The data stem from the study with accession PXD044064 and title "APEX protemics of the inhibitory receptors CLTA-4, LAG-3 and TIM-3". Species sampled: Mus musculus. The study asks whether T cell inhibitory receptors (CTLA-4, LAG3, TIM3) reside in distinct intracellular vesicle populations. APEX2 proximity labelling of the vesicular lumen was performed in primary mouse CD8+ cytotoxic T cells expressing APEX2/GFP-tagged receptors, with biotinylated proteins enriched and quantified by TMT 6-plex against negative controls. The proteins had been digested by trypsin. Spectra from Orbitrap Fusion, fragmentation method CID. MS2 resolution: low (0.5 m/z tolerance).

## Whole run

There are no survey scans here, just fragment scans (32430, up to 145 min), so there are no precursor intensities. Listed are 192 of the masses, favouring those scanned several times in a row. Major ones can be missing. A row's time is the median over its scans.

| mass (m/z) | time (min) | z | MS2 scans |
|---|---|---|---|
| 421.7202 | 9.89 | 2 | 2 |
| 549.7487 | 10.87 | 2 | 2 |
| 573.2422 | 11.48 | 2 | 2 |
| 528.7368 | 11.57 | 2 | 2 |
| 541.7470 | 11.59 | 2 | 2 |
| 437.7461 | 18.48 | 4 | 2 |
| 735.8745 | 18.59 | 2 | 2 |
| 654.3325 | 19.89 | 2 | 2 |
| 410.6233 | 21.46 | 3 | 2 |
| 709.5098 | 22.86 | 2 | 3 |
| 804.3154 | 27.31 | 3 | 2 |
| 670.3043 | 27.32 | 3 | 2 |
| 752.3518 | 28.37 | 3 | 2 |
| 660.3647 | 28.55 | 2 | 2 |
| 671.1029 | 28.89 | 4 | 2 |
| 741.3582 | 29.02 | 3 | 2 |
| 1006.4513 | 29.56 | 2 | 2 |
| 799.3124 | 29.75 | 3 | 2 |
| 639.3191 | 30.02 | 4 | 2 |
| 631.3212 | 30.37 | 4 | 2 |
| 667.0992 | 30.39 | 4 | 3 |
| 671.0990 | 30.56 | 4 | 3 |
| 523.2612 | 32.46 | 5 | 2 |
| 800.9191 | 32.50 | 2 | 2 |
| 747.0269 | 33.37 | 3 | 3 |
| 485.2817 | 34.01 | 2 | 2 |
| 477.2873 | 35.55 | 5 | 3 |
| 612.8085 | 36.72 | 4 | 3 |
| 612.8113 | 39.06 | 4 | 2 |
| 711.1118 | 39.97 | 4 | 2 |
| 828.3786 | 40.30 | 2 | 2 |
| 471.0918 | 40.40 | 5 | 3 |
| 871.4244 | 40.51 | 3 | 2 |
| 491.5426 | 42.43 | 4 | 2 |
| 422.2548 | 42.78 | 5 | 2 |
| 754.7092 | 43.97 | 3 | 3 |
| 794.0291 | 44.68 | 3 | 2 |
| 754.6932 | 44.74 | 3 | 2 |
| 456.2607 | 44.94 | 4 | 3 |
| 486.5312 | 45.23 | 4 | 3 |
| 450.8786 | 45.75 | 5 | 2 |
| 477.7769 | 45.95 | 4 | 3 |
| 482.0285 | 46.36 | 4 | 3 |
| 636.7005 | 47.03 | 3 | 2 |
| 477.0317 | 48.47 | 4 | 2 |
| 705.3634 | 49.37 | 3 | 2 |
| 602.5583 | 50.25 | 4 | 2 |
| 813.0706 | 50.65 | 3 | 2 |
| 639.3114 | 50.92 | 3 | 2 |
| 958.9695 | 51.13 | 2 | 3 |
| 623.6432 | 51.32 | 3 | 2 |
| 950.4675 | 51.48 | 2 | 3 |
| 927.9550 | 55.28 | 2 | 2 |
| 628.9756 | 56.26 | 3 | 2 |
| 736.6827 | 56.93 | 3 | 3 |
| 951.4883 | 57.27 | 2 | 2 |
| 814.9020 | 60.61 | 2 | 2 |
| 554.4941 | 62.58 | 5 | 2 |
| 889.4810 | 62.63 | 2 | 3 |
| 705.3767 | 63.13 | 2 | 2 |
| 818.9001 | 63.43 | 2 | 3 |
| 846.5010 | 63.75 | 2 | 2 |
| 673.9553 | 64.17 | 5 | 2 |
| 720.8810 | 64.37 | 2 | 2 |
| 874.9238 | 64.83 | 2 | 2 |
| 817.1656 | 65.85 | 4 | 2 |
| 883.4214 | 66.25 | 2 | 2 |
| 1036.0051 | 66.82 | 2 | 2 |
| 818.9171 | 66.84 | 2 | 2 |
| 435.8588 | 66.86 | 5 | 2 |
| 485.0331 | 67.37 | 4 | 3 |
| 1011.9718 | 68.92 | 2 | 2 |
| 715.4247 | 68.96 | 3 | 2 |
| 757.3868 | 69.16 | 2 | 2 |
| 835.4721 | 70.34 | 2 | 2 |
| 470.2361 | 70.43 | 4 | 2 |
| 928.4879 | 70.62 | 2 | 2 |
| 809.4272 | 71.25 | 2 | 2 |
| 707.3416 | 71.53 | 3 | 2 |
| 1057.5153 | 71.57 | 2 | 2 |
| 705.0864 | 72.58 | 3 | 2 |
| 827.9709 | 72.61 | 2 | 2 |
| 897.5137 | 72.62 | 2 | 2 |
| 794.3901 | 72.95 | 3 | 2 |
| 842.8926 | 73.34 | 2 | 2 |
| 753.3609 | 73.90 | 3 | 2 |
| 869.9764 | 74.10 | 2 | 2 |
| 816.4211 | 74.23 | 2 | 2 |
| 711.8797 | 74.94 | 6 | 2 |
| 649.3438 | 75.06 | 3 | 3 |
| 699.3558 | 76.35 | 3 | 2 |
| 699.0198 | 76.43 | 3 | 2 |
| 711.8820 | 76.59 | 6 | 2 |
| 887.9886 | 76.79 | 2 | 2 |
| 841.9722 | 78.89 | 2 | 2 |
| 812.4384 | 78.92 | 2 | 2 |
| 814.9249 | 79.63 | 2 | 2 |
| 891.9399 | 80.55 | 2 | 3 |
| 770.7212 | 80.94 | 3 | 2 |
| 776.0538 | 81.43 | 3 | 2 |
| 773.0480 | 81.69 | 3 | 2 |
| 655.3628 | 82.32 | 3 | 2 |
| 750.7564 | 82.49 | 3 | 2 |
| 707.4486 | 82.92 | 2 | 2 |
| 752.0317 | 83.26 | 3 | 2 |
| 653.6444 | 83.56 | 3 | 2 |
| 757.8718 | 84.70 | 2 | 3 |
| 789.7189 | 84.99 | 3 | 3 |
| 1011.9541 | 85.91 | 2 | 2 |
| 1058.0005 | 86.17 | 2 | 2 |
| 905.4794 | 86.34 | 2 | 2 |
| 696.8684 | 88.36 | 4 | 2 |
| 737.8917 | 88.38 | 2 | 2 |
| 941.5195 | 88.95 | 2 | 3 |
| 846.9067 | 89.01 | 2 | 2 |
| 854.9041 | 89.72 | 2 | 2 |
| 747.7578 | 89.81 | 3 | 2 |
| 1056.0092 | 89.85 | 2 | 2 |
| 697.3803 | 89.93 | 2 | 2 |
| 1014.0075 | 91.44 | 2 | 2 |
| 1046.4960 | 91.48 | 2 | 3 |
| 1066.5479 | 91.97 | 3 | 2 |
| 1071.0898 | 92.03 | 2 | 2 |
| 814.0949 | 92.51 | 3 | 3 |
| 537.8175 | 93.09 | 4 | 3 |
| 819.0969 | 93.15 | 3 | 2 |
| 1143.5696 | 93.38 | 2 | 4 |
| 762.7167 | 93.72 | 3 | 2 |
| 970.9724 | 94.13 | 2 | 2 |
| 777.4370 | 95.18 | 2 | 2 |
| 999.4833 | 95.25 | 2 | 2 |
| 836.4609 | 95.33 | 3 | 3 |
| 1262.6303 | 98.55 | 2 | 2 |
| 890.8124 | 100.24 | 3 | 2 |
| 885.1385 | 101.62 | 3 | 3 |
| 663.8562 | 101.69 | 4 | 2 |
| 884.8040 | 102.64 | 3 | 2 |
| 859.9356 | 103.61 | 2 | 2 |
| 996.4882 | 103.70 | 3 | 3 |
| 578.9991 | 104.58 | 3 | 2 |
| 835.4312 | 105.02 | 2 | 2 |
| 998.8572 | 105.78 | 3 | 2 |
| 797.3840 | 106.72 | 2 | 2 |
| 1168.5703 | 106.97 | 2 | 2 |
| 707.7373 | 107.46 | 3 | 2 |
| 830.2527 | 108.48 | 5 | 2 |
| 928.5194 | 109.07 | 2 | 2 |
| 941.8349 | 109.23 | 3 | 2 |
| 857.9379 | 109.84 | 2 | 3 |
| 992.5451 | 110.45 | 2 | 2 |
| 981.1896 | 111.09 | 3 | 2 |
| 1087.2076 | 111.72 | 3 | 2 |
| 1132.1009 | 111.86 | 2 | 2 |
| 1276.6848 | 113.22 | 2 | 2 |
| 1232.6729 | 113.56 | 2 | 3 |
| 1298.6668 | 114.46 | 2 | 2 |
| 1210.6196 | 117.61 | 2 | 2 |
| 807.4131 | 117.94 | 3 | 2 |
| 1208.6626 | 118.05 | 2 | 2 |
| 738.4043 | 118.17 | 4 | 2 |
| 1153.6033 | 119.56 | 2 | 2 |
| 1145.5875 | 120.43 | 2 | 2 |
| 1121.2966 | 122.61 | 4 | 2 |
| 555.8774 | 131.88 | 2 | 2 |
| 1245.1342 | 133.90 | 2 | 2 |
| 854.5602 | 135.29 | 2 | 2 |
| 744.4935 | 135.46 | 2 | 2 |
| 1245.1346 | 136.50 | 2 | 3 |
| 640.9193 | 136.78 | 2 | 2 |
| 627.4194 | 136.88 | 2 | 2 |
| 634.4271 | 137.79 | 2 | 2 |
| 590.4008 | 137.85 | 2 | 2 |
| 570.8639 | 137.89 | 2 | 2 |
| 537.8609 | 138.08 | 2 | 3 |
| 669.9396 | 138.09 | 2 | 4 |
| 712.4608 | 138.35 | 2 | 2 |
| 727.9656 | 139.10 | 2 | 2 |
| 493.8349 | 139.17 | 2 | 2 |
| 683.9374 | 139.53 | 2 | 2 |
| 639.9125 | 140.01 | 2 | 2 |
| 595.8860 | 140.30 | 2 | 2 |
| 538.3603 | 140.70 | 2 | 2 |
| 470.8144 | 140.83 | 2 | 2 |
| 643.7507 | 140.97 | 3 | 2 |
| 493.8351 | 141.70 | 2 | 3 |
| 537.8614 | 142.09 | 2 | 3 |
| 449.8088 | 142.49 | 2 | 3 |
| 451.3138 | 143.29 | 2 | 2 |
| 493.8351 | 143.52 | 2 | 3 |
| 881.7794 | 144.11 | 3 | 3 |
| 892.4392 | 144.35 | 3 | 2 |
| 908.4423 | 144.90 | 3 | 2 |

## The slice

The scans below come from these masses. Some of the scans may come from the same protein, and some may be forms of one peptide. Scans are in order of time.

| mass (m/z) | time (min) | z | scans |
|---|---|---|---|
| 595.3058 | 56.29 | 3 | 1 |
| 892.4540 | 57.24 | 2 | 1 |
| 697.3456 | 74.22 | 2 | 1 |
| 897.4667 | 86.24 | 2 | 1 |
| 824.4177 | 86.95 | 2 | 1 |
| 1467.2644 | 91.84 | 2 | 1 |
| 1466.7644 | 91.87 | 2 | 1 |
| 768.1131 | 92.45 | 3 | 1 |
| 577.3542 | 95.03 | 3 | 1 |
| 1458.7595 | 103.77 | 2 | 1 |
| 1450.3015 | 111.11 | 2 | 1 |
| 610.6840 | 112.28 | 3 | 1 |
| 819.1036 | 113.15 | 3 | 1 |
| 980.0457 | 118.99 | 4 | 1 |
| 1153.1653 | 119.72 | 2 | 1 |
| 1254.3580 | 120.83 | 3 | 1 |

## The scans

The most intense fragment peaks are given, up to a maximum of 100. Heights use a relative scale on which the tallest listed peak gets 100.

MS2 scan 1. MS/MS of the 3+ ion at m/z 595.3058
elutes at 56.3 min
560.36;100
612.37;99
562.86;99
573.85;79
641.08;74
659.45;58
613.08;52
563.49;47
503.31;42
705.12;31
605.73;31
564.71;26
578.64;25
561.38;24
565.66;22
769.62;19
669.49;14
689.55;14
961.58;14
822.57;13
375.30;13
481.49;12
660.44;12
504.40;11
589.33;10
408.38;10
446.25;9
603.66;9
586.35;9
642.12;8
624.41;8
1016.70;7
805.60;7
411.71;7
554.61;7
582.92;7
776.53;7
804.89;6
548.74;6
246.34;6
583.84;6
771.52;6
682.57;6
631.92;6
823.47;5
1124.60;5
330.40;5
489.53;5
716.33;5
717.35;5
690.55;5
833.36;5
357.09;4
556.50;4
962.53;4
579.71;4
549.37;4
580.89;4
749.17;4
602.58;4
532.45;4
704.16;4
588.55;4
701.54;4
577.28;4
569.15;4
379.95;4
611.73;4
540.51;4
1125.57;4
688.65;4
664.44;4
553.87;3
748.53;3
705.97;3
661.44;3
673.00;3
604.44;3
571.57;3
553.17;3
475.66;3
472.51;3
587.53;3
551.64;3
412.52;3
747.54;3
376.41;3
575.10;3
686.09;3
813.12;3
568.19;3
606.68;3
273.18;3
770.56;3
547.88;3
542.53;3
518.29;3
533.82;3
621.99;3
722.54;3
Interpretation: (tmt)-GSPMSSGGHPVDRNR with an M+1 precursor
Posterior probability: 65%
Other contenders: (tmt)-GSPMSSGGPHVDRNR with an M+1 precursor (prob. 10%)
The order of two neighbouring residues is in doubt.
Protein: Uncharacterized protein FLJ45252 homolog (Q6PIU9), if the peptide is right
Annotation, assuming the first:
- 408.38: b7-H2O^2
- 560.36: y4
- 561.38: y4+i
- 562.86: b10^2
- 589.33: p-H2O^3
- 603.66: b11-H2O^2
- 612.37: b11^2
- 659.45: y5
- 660.44: y5+i
- 689.55: b5
- 690.55: b5+i
- 705.12: y13^2
- 776.53: b6
- 1124.60: b10
- 1125.57: b10+i

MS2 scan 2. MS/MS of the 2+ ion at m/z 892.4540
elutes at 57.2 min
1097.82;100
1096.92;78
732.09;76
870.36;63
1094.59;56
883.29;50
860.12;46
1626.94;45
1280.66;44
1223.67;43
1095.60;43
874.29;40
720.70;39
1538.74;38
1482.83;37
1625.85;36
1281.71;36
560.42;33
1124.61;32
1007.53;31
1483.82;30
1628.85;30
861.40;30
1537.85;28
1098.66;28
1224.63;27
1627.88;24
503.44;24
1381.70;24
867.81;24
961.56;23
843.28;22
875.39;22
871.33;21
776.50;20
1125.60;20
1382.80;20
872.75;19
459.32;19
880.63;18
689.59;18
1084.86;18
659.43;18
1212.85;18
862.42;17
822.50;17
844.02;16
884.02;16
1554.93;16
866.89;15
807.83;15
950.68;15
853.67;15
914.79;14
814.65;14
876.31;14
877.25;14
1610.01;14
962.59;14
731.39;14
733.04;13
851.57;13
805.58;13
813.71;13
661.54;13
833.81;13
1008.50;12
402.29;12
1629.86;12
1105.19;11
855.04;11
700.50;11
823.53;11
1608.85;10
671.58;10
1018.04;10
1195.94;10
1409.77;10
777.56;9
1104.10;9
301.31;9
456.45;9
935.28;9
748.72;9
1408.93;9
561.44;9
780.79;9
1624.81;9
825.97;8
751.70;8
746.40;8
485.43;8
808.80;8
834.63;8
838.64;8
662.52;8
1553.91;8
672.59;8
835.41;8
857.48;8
Interpretation: unidentified

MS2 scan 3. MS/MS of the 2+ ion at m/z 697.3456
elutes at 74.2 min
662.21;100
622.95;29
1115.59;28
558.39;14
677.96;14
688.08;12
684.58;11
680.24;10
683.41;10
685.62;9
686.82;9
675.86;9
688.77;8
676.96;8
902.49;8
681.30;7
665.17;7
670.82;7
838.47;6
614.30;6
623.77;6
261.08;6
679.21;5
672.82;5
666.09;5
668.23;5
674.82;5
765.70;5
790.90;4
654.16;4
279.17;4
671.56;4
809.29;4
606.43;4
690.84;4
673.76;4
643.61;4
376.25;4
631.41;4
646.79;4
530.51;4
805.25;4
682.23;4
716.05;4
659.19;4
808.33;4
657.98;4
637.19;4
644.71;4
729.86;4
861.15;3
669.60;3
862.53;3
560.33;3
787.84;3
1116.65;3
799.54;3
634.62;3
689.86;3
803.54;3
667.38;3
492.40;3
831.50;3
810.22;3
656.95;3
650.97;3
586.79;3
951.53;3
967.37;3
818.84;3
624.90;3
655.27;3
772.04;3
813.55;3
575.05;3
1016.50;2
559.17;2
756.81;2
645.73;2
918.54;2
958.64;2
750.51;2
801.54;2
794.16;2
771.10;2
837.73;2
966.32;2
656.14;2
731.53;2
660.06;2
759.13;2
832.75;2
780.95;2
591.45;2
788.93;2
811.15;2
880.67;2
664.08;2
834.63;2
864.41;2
Interpretation: (tmt)-NVSTGDVNVEM
Posterior probability: 85%
Protein: Keratin, type I cytoskeletal 10 (KRT10, P13645, Homo sapiens) (or a close relative), a common contaminant
Annotation:
- 279.17: y2
- 614.30: b4-NH3
- 631.41: b4
- 803.54: b6
- 864.41: y8
- 902.49: b7
- 1016.50: b8
- 1115.59: b9
- 1116.65: b9+i

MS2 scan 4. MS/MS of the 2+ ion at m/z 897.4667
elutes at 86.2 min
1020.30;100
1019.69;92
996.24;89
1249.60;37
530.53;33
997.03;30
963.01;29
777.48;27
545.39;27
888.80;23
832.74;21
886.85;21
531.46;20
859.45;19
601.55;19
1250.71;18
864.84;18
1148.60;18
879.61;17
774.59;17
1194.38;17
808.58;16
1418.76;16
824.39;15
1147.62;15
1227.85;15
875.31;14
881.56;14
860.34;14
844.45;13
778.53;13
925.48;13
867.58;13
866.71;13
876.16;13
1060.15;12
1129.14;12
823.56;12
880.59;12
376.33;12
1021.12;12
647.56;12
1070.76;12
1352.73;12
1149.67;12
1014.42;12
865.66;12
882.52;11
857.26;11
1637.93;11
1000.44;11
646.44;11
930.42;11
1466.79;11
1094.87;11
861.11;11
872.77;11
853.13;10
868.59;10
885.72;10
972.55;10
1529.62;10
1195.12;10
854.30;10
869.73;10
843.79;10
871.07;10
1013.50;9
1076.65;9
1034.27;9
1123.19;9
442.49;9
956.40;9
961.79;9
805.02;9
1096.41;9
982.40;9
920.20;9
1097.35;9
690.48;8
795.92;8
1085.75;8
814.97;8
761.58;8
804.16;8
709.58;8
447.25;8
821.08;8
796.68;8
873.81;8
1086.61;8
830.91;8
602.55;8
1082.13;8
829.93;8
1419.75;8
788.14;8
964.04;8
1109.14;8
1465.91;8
Interpretation: (tmt)-VTDTNVILSMDNSR
Posterior probability: 80%
Protein: Keratin, type II cytoskeletal 2 epidermal (KRT2, P35908, Homo sapiens) (or a close relative), a common contaminant, if the peptide is right
Annotation:
- 376.33: y3
- 545.39: b3
- 646.44: b4
- 859.45: b6
- 972.55: b7
- 1085.75: b8
- 1148.60: y10
- 1149.67: y10+i
- 1249.60: y11
- 1250.71: y11+i
- 1418.76: b11
- 1419.75: b11+i
- 1465.91: y13

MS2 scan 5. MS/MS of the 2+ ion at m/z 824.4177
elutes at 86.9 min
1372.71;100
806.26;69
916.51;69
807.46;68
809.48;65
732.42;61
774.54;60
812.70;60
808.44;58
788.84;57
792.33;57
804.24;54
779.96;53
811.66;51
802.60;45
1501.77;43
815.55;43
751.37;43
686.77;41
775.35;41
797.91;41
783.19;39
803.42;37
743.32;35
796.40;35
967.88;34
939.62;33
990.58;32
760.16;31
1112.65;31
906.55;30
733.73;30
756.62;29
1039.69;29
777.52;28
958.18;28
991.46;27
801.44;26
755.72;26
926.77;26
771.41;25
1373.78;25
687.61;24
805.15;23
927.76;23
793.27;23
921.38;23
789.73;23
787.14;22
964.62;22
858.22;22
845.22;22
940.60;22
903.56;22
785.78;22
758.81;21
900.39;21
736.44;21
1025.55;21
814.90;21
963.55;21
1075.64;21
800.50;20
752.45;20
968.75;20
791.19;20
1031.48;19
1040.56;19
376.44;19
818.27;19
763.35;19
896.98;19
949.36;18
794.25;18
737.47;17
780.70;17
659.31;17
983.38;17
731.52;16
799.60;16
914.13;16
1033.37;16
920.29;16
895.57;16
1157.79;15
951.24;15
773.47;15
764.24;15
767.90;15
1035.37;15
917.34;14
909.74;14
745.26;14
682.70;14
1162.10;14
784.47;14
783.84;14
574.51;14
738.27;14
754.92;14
Interpretation: (tmt)-ELTTEIDNNIEQ
Posterior probability: 70%
Protein: Keratin, type I cytoskeletal 10 (KRT10, P13645, Homo sapiens) (or a close relative), a common contaminant, if the peptide is right
Annotation:
- 732.42: y6
- 815.55: p-H2O^2
- 916.51: b6
- 917.34: b6+i
- 1031.48: b7
- 1075.64: y9
- 1372.71: b10
- 1373.78: b10+i
- 1501.77: b11

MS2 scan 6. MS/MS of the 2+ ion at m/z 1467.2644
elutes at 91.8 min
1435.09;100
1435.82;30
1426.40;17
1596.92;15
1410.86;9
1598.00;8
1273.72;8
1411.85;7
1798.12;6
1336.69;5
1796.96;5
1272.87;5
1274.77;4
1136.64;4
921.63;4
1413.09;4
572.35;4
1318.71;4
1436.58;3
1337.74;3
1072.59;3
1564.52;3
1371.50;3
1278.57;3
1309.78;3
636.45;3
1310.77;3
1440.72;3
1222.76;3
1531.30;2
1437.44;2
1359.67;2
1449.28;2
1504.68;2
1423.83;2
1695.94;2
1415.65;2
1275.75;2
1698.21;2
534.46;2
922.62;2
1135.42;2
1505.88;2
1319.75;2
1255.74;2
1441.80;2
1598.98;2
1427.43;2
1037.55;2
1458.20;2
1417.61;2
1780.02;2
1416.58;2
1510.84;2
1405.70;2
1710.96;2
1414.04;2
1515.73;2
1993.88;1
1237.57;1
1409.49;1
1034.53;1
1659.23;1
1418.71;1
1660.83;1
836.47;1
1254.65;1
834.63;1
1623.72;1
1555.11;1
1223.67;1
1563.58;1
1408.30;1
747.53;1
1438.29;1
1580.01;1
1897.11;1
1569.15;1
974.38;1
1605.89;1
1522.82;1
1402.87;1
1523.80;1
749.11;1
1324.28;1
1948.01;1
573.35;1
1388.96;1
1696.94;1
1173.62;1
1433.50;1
Interpretation: (tmt)-M(ox)SGDLSSNVTVSVTSSTISSNVASK(tmt) with an M+1 precursor
Posterior probability: 99%
Protein: Keratin, type II cytoskeletal 2 epidermal (KRT2, P35908, Homo sapiens) (or a close relative), a common contaminant
Annotation:
- 534.46: y3
- 636.45: b4
- 921.63: y7
- 922.62: y7+i
- 1136.64: b9
- 1222.76: y10
- 1223.67: y10+i
- 1309.78: y11
- 1310.77: y11+i
- 1318.71: b11-H2O
- 1336.69: b11
- 1337.74: b11+i
- 1410.86: y12
- 1411.85: y12+i
- 1423.83: b12
- 1504.68: b13-H2O
- 1596.92: y14
- 1598.00: y14+i
- 1695.94: y15
- 1696.94: y15+i
- 1796.96: y16
- 1798.12: y16+i

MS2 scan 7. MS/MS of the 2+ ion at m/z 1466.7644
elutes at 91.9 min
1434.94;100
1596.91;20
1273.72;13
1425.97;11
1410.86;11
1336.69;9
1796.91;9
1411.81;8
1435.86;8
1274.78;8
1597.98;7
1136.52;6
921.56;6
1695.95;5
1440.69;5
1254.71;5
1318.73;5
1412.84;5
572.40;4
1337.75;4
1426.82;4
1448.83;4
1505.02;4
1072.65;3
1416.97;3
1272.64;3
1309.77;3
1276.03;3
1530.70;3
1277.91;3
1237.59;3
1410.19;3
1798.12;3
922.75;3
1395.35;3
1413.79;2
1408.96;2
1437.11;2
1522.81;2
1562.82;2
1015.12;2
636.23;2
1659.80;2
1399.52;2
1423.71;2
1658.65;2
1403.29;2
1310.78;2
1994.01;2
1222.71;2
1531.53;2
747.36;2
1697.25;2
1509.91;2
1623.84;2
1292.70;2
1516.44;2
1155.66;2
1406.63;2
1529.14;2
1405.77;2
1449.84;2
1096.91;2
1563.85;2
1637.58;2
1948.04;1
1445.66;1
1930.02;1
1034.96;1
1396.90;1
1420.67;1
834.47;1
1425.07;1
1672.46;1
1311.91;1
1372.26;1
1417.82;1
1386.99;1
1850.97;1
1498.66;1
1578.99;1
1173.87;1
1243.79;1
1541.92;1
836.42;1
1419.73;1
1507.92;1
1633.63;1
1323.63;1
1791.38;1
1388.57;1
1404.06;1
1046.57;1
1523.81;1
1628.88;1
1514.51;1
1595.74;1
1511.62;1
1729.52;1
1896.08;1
Interpretation: (tmt)-M(ox)SGDLSSNVTVSVTSSTISSNVASK(tmt)
Posterior probability: 99%
Protein: Keratin, type II cytoskeletal 2 epidermal (KRT2, P35908, Homo sapiens) (or a close relative), a common contaminant
Annotation:
- 636.23: b4
- 921.56: y7
- 922.75: y7+i
- 1136.52: b9
- 1237.59: b10
- 1309.77: y11
- 1310.78: y11+i
- 1318.73: b11-H2O
- 1336.69: b11
- 1337.75: b11+i
- 1410.86: y12
- 1411.81: y12+i
- 1423.71: b12
- 1522.81: b13
- 1523.81: b13+i
- 1596.91: y14
- 1597.98: y14+i
- 1695.95: y15
- 1796.91: y16

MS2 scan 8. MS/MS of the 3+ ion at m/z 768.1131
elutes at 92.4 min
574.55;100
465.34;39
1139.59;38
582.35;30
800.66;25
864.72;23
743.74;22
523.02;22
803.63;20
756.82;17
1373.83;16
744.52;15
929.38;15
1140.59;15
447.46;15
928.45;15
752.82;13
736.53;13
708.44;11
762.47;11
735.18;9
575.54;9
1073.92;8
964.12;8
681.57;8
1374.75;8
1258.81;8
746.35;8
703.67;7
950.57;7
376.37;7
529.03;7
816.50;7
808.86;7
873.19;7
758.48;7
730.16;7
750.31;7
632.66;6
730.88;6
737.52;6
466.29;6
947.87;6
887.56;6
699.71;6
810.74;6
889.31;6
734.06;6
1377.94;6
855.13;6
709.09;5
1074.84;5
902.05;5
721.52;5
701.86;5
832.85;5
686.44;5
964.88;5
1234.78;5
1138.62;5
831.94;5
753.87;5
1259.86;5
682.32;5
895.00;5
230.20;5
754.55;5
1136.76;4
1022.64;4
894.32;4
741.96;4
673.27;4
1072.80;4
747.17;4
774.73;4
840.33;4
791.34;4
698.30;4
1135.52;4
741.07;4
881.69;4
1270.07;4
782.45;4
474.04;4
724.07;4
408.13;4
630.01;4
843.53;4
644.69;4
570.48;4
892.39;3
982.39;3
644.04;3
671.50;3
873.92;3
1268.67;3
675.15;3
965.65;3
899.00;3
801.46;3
Interpretation: (tmt)-NK(tmt)LN(deam)DLEEALQQAK(tmt)
Posterior probability: 95%
Protein: Keratin, type II cytoskeletal 2 epidermal (KRT2, P35908, Homo sapiens) (or a close relative), a common contaminant
Annotation:
- 376.37: y1
- 447.46: y2
- 465.34: b4^2
- 523.02: b5^2
- 630.01: y9^2
- 644.04: b7^2
- 703.67: y4
- 708.44: b8^2
- 735.18: b9-H2O^2
- 762.47: p-H2O^3
- 800.66: b10^2
- 816.50: y5
- 864.72: b11^2
- 887.56: y6
- 928.45: b12^2
- 964.12: b13^2
- 1139.59: b6-H2O
- 1140.59: b6-H2O+i
- 1258.81: y9
- 1259.86: y9+i
- 1373.83: y10
- 1374.75: y10+i

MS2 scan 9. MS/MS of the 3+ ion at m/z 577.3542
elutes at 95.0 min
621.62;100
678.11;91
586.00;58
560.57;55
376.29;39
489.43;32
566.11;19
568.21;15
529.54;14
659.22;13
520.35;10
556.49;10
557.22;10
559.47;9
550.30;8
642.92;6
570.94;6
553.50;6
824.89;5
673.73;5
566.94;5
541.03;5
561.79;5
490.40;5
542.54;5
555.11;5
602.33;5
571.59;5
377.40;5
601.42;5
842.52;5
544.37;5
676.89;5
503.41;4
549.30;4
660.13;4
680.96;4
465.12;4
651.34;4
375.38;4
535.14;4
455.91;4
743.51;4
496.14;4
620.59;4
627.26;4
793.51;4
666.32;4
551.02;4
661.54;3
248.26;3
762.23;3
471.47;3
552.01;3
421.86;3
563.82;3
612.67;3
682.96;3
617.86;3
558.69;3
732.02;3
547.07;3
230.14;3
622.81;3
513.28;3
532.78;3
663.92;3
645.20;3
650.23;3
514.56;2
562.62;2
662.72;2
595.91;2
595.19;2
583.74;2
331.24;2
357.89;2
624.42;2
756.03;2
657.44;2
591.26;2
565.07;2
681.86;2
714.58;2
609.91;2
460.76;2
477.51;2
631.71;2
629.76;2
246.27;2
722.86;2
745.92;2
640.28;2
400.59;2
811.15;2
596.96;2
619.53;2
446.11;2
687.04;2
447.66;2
Interpretation: (tmt)-EIELQSQLALK(tmt)
Posterior probability: 99%
Protein: Keratin, type I cytoskeletal 10 (KRT10, P13645, Homo sapiens) (or a close relative), a common contaminant
Annotation:
- 376.29: y1
- 377.40: y1+i
- 489.43: y2
- 490.40: y2+i
- 520.35: b7-H2O^2
- 529.54: b7^2
- 556.49: y8-H2O^2
- 560.57: y3
- 586.00: b8^2
- 601.42: b3
- 621.62: b9^2
- 678.11: b10^2
- 714.58: b4
- 842.52: b5

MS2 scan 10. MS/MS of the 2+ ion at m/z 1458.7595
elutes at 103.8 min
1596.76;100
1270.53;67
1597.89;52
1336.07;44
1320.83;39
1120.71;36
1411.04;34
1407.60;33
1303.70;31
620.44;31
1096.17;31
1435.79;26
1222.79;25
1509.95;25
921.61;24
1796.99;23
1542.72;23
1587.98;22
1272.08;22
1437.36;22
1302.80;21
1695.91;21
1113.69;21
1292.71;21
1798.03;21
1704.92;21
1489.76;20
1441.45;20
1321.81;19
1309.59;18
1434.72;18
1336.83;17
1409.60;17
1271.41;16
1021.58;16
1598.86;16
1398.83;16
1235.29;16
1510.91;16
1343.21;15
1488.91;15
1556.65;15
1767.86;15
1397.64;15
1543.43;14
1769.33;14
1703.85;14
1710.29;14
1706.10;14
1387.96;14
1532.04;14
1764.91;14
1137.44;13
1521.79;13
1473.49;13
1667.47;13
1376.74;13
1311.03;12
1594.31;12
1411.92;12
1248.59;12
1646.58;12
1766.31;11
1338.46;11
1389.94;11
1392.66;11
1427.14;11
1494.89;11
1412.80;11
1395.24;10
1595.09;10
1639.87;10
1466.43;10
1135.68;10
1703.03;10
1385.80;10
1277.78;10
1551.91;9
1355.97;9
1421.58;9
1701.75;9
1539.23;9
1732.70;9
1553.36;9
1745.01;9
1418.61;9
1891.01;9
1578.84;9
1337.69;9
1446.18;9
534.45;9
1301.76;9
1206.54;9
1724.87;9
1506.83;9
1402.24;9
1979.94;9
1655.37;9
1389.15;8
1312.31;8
Relative to scan 7, the neutral mass is about 16.01 Da lighter. The peaks in common include scan 7's y7, y12, y14, y15 and y16. Moved by the same mass: that scan's b4 to 620.44, b9 to 1120.71, b11 to 1320.83, b12 to 1407.60, b13 to 1506.83.
Interpretation: (tmt)-MSGDLSSNVTVSVTSSTISSNVASK(tmt)
Posterior probability: 90%
Protein: Keratin, type II cytoskeletal 2 epidermal (KRT2, P35908, Homo sapiens) (or a close relative), a common contaminant
Annotation:
- 534.45: y3
- 620.44: b4
- 921.61: y7
- 1021.58: b8
- 1120.71: b9
- 1135.68: y9
- 1222.79: y10
- 1235.29: y23^2
- 1292.71: a11 or y11-NH3
- 1302.80: b11-H2O
- 1303.70: b11-NH3
- 1320.83: b11
- 1321.81: b11+i
- 1407.60: b12
- 1411.04: y12
- 1411.92: y12+i
- 1488.91: b13-H2O
- 1489.76: b13-NH3
- 1506.83: b13
- 1509.95: y13
- 1510.91: y13+i
- 1596.76: y14
- 1597.89: y14+i
- 1695.91: y15
- 1764.91: b16-NH3
- 1796.99: y16
- 1798.03: y16+i

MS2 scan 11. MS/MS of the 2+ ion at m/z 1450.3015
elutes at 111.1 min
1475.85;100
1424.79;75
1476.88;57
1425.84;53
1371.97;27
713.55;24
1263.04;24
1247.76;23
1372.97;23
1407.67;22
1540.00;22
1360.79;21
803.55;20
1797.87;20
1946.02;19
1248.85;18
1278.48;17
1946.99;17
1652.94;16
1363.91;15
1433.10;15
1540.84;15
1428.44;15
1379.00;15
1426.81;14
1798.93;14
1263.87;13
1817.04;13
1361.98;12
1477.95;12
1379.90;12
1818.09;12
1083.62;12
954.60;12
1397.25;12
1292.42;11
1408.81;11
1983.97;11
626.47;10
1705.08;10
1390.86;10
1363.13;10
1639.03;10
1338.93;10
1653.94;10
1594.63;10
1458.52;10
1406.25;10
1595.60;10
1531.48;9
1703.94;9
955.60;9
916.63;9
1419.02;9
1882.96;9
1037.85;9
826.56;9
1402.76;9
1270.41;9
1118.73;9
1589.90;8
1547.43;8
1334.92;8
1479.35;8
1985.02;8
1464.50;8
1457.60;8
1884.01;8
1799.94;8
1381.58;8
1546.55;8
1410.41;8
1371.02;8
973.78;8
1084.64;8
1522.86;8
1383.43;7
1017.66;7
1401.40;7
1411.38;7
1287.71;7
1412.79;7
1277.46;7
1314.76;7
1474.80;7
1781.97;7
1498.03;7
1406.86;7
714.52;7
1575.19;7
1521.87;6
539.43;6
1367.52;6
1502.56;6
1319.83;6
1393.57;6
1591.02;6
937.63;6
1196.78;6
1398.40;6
Interpretation: (tmt)-SK(tmt)ELTTEIDNNIEQISSYK(tmt)
Posterior probability: 99%
Protein: Keratin, type I cytoskeletal 10 (KRT10, P13645, Homo sapiens) (or a close relative), a common contaminant
Annotation:
- 539.43: y2
- 626.47: y3
- 713.55: y4
- 714.52: y4+i
- 803.55: b3
- 826.56: y5
- 916.63: b4
- 937.63: y6-NH3
- 954.60: y6
- 1017.66: b5
- 1083.62: y7
- 1084.64: y7+i
- 1118.73: b6
- 1196.78: y8
- 1247.76: b7
- 1248.85: b7+i
- 1292.42: y18^2
- 1360.79: b8
- 1361.98: b8+i
- 1406.86: y10-H2O
- 1424.79: y10
- 1425.84: y10+i
- 1475.85: b9
- 1476.88: b9+i
- 1521.87: y11-H2O
- 1522.86: y11-NH3
- 1589.90: b10
- 1591.02: b10+i
- 1652.94: y12
- 1653.94: y12+i
- 1703.94: b11
- 1705.08: b11+i
- 1781.97: y13
- 1817.04: b12
- 1818.09: b12+i
- 1882.96: y14
- 1884.01: y14+i
- 1946.02: b13
- 1946.99: b13+i
- 1983.97: y15
- 1985.02: y15+i

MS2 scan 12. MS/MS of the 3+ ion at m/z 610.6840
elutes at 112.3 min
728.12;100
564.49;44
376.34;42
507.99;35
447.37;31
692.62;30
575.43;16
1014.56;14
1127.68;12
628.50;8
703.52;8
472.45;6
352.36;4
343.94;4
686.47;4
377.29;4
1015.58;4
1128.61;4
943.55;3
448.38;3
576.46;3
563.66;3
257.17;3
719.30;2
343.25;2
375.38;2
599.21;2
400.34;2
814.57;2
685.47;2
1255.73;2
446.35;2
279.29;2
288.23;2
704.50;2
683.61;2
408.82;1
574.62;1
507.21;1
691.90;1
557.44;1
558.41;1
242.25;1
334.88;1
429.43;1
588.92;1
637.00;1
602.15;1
Relative to scan 8, this peptide measures about 472.29 Da lighter. Recurring here: that scan's y1, y2 and y4. Shifted by that mass, divided by the ion's charge: scan 8's b8^2 to 472.45 (b6^2 here), b10^2 to 564.49 (b8^2 here), b11^2 to 628.50 (b9^2 here), b12^2 to 692.62 (b10^2 here), b13^2 to 728.12 (b11^2 here).
Interpretation: (tmt)-LNDLEEALQQAK(tmt)
Posterior probability: 99%
Protein: Keratin, type II cytoskeletal 2 epidermal (KRT2, P35908, Homo sapiens) (or a close relative), a common contaminant
Annotation:
- 352.36: y4^2
- 376.34: y1
- 377.29: y1+i
- 447.37: y2
- 448.38: y2+i
- 472.45: b6^2
- 507.99: b7^2
- 564.49: b8^2
- 575.43: y3
- 576.46: y3+i
- 628.50: b9^2
- 686.47: y4-NH3
- 692.62: b10^2
- 703.52: y4
- 704.50: y4+i
- 728.12: b11^2
- 943.55: b6
- 1014.56: b7
- 1015.58: b7+i
- 1127.68: b8
- 1128.61: b8+i
- 1255.73: b9

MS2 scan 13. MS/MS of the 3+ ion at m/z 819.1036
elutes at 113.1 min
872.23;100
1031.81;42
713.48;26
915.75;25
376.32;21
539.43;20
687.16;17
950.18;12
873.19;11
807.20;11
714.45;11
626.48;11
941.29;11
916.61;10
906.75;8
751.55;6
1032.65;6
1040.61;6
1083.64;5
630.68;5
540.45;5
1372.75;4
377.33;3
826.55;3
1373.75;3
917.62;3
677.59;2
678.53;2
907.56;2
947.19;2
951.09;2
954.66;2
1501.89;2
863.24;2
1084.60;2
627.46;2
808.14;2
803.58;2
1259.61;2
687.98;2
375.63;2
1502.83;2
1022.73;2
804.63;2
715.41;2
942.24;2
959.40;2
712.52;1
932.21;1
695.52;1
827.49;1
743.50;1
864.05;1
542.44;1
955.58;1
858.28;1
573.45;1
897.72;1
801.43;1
Against scan 11, this peptide measures about 444.30 Da lighter. Recurring here: that scan's y2, y3, y4, y5, y6 and y7. Shifted by that mass: scan 11's b5 to 573.45 (b3 here), b12 to 1372.75 (b10 here), b13 to 1501.89 (b11 here).
Interpretation: (tmt)-ELTTEIDNNIEQISSYK(tmt)
Posterior probability: 99%
Protein: Keratin, type I cytoskeletal 10 (KRT10, P13645, Homo sapiens) (or a close relative), a common contaminant
Annotation:
- 376.32: y1
- 377.33: y1+i
- 539.43: y2
- 540.45: y2+i
- 573.45: b3
- 626.48: y3
- 627.46: y3+i
- 630.68: b9^2
- 687.16: b10^2
- 713.48: y4
- 714.45: y4+i
- 751.55: b11^2
- 826.55: y5
- 827.49: y5+i
- 863.24: b13-H2O^2
- 872.23: b13^2
- 906.75: b14-H2O^2
- 915.75: b14^2
- 950.18: b15-H2O^2
- 954.66: y6
- 955.58: y6+i
- 1031.81: b16-H2O^2
- 1083.64: y7
- 1084.60: y7+i
- 1372.75: b10
- 1373.75: b10+i
- 1501.89: b11
- 1502.83: b11+i

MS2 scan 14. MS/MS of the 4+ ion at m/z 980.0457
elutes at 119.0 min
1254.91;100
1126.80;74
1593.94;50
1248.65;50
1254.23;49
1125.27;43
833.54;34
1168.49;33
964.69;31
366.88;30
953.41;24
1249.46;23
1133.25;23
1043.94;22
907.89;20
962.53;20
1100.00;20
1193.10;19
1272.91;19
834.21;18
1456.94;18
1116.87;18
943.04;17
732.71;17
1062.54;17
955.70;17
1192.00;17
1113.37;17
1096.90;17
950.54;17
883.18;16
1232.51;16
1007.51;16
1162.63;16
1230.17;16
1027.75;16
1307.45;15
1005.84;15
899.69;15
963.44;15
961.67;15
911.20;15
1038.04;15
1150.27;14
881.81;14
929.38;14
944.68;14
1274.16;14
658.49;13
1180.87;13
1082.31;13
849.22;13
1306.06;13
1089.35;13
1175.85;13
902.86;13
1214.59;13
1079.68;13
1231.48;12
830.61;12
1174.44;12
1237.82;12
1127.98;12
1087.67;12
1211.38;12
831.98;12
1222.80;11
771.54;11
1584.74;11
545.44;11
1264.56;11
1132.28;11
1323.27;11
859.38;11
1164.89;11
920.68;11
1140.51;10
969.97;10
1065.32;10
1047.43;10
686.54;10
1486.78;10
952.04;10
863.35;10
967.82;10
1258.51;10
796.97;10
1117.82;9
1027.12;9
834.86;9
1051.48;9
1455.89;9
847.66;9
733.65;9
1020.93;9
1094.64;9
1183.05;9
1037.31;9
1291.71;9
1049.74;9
Interpretation: (tmt)-WELLQQMNVGTRPINLEPIFQGYIDSLK(tmt)R
Posterior probability: 99%
Protein: Keratin, type II cytoskeletal 2 epidermal (KRT2, P35908, Homo sapiens) (or a close relative), a common contaminant
Annotation:
- 366.88: y4^2
- 545.44: b2
- 658.49: b3
- 771.54: b4
- 833.54: y12^2
- 847.66: y5
- 899.69: b5
- 964.69: y23^3
- 1005.84: b15^2
- 1027.75: b6
- 1116.87: y17^2
- 1125.27: y27^3
- 1126.80: b17^2
- 1140.51: b7-H2O
- 1180.87: y8
- 1248.65: b28^3
- 1291.71: y9-NH3
- 1323.27: y21^2
- 1455.89: y10

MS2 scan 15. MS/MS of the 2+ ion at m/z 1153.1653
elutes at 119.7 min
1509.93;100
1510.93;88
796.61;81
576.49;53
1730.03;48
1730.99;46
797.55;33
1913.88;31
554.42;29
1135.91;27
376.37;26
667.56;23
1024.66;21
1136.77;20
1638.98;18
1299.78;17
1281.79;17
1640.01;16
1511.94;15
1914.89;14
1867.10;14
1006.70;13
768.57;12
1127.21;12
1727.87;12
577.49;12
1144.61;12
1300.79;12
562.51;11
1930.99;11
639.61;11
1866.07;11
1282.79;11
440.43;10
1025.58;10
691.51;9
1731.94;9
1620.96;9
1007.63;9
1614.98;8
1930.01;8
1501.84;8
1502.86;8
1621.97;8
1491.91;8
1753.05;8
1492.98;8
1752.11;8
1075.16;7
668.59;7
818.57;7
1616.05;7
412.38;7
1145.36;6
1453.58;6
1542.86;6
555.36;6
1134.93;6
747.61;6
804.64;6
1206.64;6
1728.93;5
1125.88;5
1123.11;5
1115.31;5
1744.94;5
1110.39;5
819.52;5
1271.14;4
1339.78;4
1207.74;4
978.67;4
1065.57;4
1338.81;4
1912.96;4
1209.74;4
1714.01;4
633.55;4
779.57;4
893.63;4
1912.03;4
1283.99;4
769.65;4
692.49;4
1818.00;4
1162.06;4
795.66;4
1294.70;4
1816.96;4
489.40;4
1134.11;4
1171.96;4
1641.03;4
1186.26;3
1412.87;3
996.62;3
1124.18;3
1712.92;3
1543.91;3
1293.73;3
Interpretation: (tmt)-PINLEPIFQGYIDSLK(tmt)
Posterior probability: 99%
Protein: Keratin, type II cytoskeletal 2 epidermal (KRT2, P35908, Homo sapiens) (or a close relative), a common contaminant
Annotation:
- 376.37: y1
- 412.38: a2
- 440.43: b2
- 489.40: y2
- 554.42: b3
- 555.36: b3+i
- 576.49: y3
- 577.49: y3+i
- 639.61: a4
- 667.56: b4
- 668.59: b4+i
- 691.51: y4
- 692.49: y4+i
- 768.57: a5
- 779.57: b5-NH3
- 796.61: b5
- 797.55: b5+i
- 804.64: y5
- 893.63: b6
- 978.67: a7
- 1006.70: b7
- 1024.66: y7
- 1025.58: y7+i
- 1281.79: b9
- 1299.78: y9
- 1300.79: y9+i
- 1338.81: b10
- 1339.78: b10+i
- 1412.87: y10
- 1491.91: y11-H2O
- 1501.84: b11
- 1502.86: b11+i
- 1509.93: y11
- 1510.93: y11+i
- 1614.98: b12
- 1616.05: b12+i
- 1620.96: y12-H2O
- 1638.98: y12
- 1640.01: y12+i
- 1712.92: b13-NH3
- 1714.01: b13-NH3+i
- 1730.03: b13
- 1730.99: b13+i
- 1752.11: y13
- 1753.05: y13+i
- 1816.96: b14
- 1818.00: b14+i
- 1866.07: y14
- 1867.10: y14+i
- 1912.03: b15-H2O
- 1912.96: b15-H2O+i
- 1930.01: b15
- 1930.99: b15+i

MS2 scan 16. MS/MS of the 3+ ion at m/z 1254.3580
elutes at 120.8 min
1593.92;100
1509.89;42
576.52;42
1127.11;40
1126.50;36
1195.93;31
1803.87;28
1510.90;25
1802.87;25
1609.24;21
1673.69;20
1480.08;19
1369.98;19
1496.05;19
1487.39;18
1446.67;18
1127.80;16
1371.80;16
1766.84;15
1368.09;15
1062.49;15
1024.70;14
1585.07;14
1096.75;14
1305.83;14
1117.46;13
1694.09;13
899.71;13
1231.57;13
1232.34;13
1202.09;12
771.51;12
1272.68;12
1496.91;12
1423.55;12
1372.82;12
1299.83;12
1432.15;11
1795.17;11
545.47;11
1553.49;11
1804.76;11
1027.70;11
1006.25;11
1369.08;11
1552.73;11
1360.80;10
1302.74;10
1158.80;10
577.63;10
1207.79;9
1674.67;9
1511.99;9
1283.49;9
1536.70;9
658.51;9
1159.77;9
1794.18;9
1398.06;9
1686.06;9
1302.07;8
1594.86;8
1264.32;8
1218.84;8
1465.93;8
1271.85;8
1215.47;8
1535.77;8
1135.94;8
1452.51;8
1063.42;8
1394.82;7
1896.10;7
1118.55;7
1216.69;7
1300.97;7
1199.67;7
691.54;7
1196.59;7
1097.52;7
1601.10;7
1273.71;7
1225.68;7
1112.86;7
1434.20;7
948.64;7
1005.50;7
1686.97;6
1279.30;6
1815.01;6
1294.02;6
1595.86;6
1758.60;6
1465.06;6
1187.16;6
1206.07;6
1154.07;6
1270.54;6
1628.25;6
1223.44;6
Against scan 14, the neutral mass is about 156.10 Da lighter. The peaks in common include scan 14's b2, b3, b4, b5, b6, b15^2 and b17^2. Shifted by that mass: scan 14's y5 to 691.54 (y4 here), y8 to 1024.70 (y7 here), y10 to 1299.83 (y9 here).
Interpretation: (tmt)-WELLQQMNVGTRPINLEPIFQGYIDSLK(tmt)
Posterior probability: 99%
Protein: Keratin, type II cytoskeletal 2 epidermal (KRT2, P35908, Homo sapiens) (or a close relative), a common contaminant
Annotation:
- 545.47: b2
- 576.52: y3
- 577.63: y3+i
- 658.51: b3
- 691.54: y4
- 771.51: b4
- 899.71: b5
- 948.64: b14^2
- 1005.50: b15^2
- 1024.70: y7
- 1027.70: b6
- 1062.49: b16^2
- 1126.50: b17^2
- 1195.93: y19^2
- 1272.68: b8
- 1273.71: b8+i
- 1299.83: y9
- 1300.97: y9+i
- 1368.09: y22^2
- 1371.80: b9
- 1372.82: b9+i
- 1394.82: y10-H2O
- 1398.06: b22^2
- 1432.15: y23^2
- 1496.05: y24^2
- 1509.89: y11
- 1510.90: y11+i
- 1535.77: b24^2
- 1552.73: y25^2
- 1609.24: y26^2
- 1673.69: y27^2
- 1686.06: b12
- 1686.97: b12+i
- 1896.10: b14

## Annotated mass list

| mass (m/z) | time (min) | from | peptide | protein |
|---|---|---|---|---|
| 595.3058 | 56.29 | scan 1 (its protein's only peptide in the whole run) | (tmt)-GSPMSSGGHPVDRNR with an M+1 precursor (uncertain) | Uncharacterized protein FLJ45252 homolog (Q6PIU9), if the peptide is right (rests on one peptide) |
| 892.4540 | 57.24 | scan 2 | not assigned | - |
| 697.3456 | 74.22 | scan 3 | (tmt)-NVSTGDVNVEM | KRT10 of Homo sapiens (or a close relative), a contaminant |
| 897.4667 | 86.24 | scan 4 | (tmt)-VTDTNVILSMDNSR (uncertain) | KRT2 of Homo sapiens (or a close relative), a contaminant, if the peptide is right |
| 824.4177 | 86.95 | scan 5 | (tmt)-ELTTEIDNNIEQ (uncertain) | KRT10 of Homo sapiens (or a close relative), a contaminant, if the peptide is right |
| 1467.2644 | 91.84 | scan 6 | (tmt)-M(ox)SGDLSSNVTVSVTSSTISSNVASK(tmt) with an M+1 precursor | KRT2 of Homo sapiens (or a close relative), a contaminant |
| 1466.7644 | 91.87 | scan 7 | (tmt)-M(ox)SGDLSSNVTVSVTSSTISSNVASK(tmt) | KRT2 of Homo sapiens (or a close relative), a contaminant |
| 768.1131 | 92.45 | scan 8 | (tmt)-NK(tmt)LN(deam)DLEEALQQAK(tmt) | KRT2 of Homo sapiens (or a close relative), a contaminant |
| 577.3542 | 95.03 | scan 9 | (tmt)-EIELQSQLALK(tmt) | KRT10 of Homo sapiens (or a close relative), a contaminant |
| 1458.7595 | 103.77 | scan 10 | (tmt)-MSGDLSSNVTVSVTSSTISSNVASK(tmt) | KRT2 of Homo sapiens (or a close relative), a contaminant |
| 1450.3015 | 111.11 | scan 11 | (tmt)-SK(tmt)ELTTEIDNNIEQISSYK(tmt) | KRT10 of Homo sapiens (or a close relative), a contaminant |
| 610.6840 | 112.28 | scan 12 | (tmt)-LNDLEEALQQAK(tmt) | KRT2 of Homo sapiens (or a close relative), a contaminant |
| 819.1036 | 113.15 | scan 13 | (tmt)-ELTTEIDNNIEQISSYK(tmt) | KRT10 of Homo sapiens (or a close relative), a contaminant |
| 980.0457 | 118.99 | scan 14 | (tmt)-WELLQQMNVGTRPINLEPIFQGYIDSLK(tmt)R | KRT2 of Homo sapiens (or a close relative), a contaminant |
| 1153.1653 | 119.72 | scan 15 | (tmt)-PINLEPIFQGYIDSLK(tmt) | KRT2 of Homo sapiens (or a close relative), a contaminant |
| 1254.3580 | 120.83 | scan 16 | (tmt)-WELLQQMNVGTRPINLEPIFQGYIDSLK(tmt) | KRT2 of Homo sapiens (or a close relative), a contaminant |

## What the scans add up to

- Scans 3, 9, 11 and 13: 4 peptides of Keratin, type I cytoskeletal 10 (KRT10, P13645, Homo sapiens), a common contaminant. These scans cover residues 296-306, 344-362 and 376-386 of its 584 residues. 1 of the peptides could also come from a close relative. Scan 5 may belong here too.
- Scans 6, 7, 8, 10, 12, 14, 15 and 16: 6 peptides of Keratin, type II cytoskeletal 2 epidermal (KRT2, P35908, Homo sapiens), a common contaminant. These scans cover residues 210-238, 440-453 and 491-515 of its 639 residues. Scan 4 may belong here too.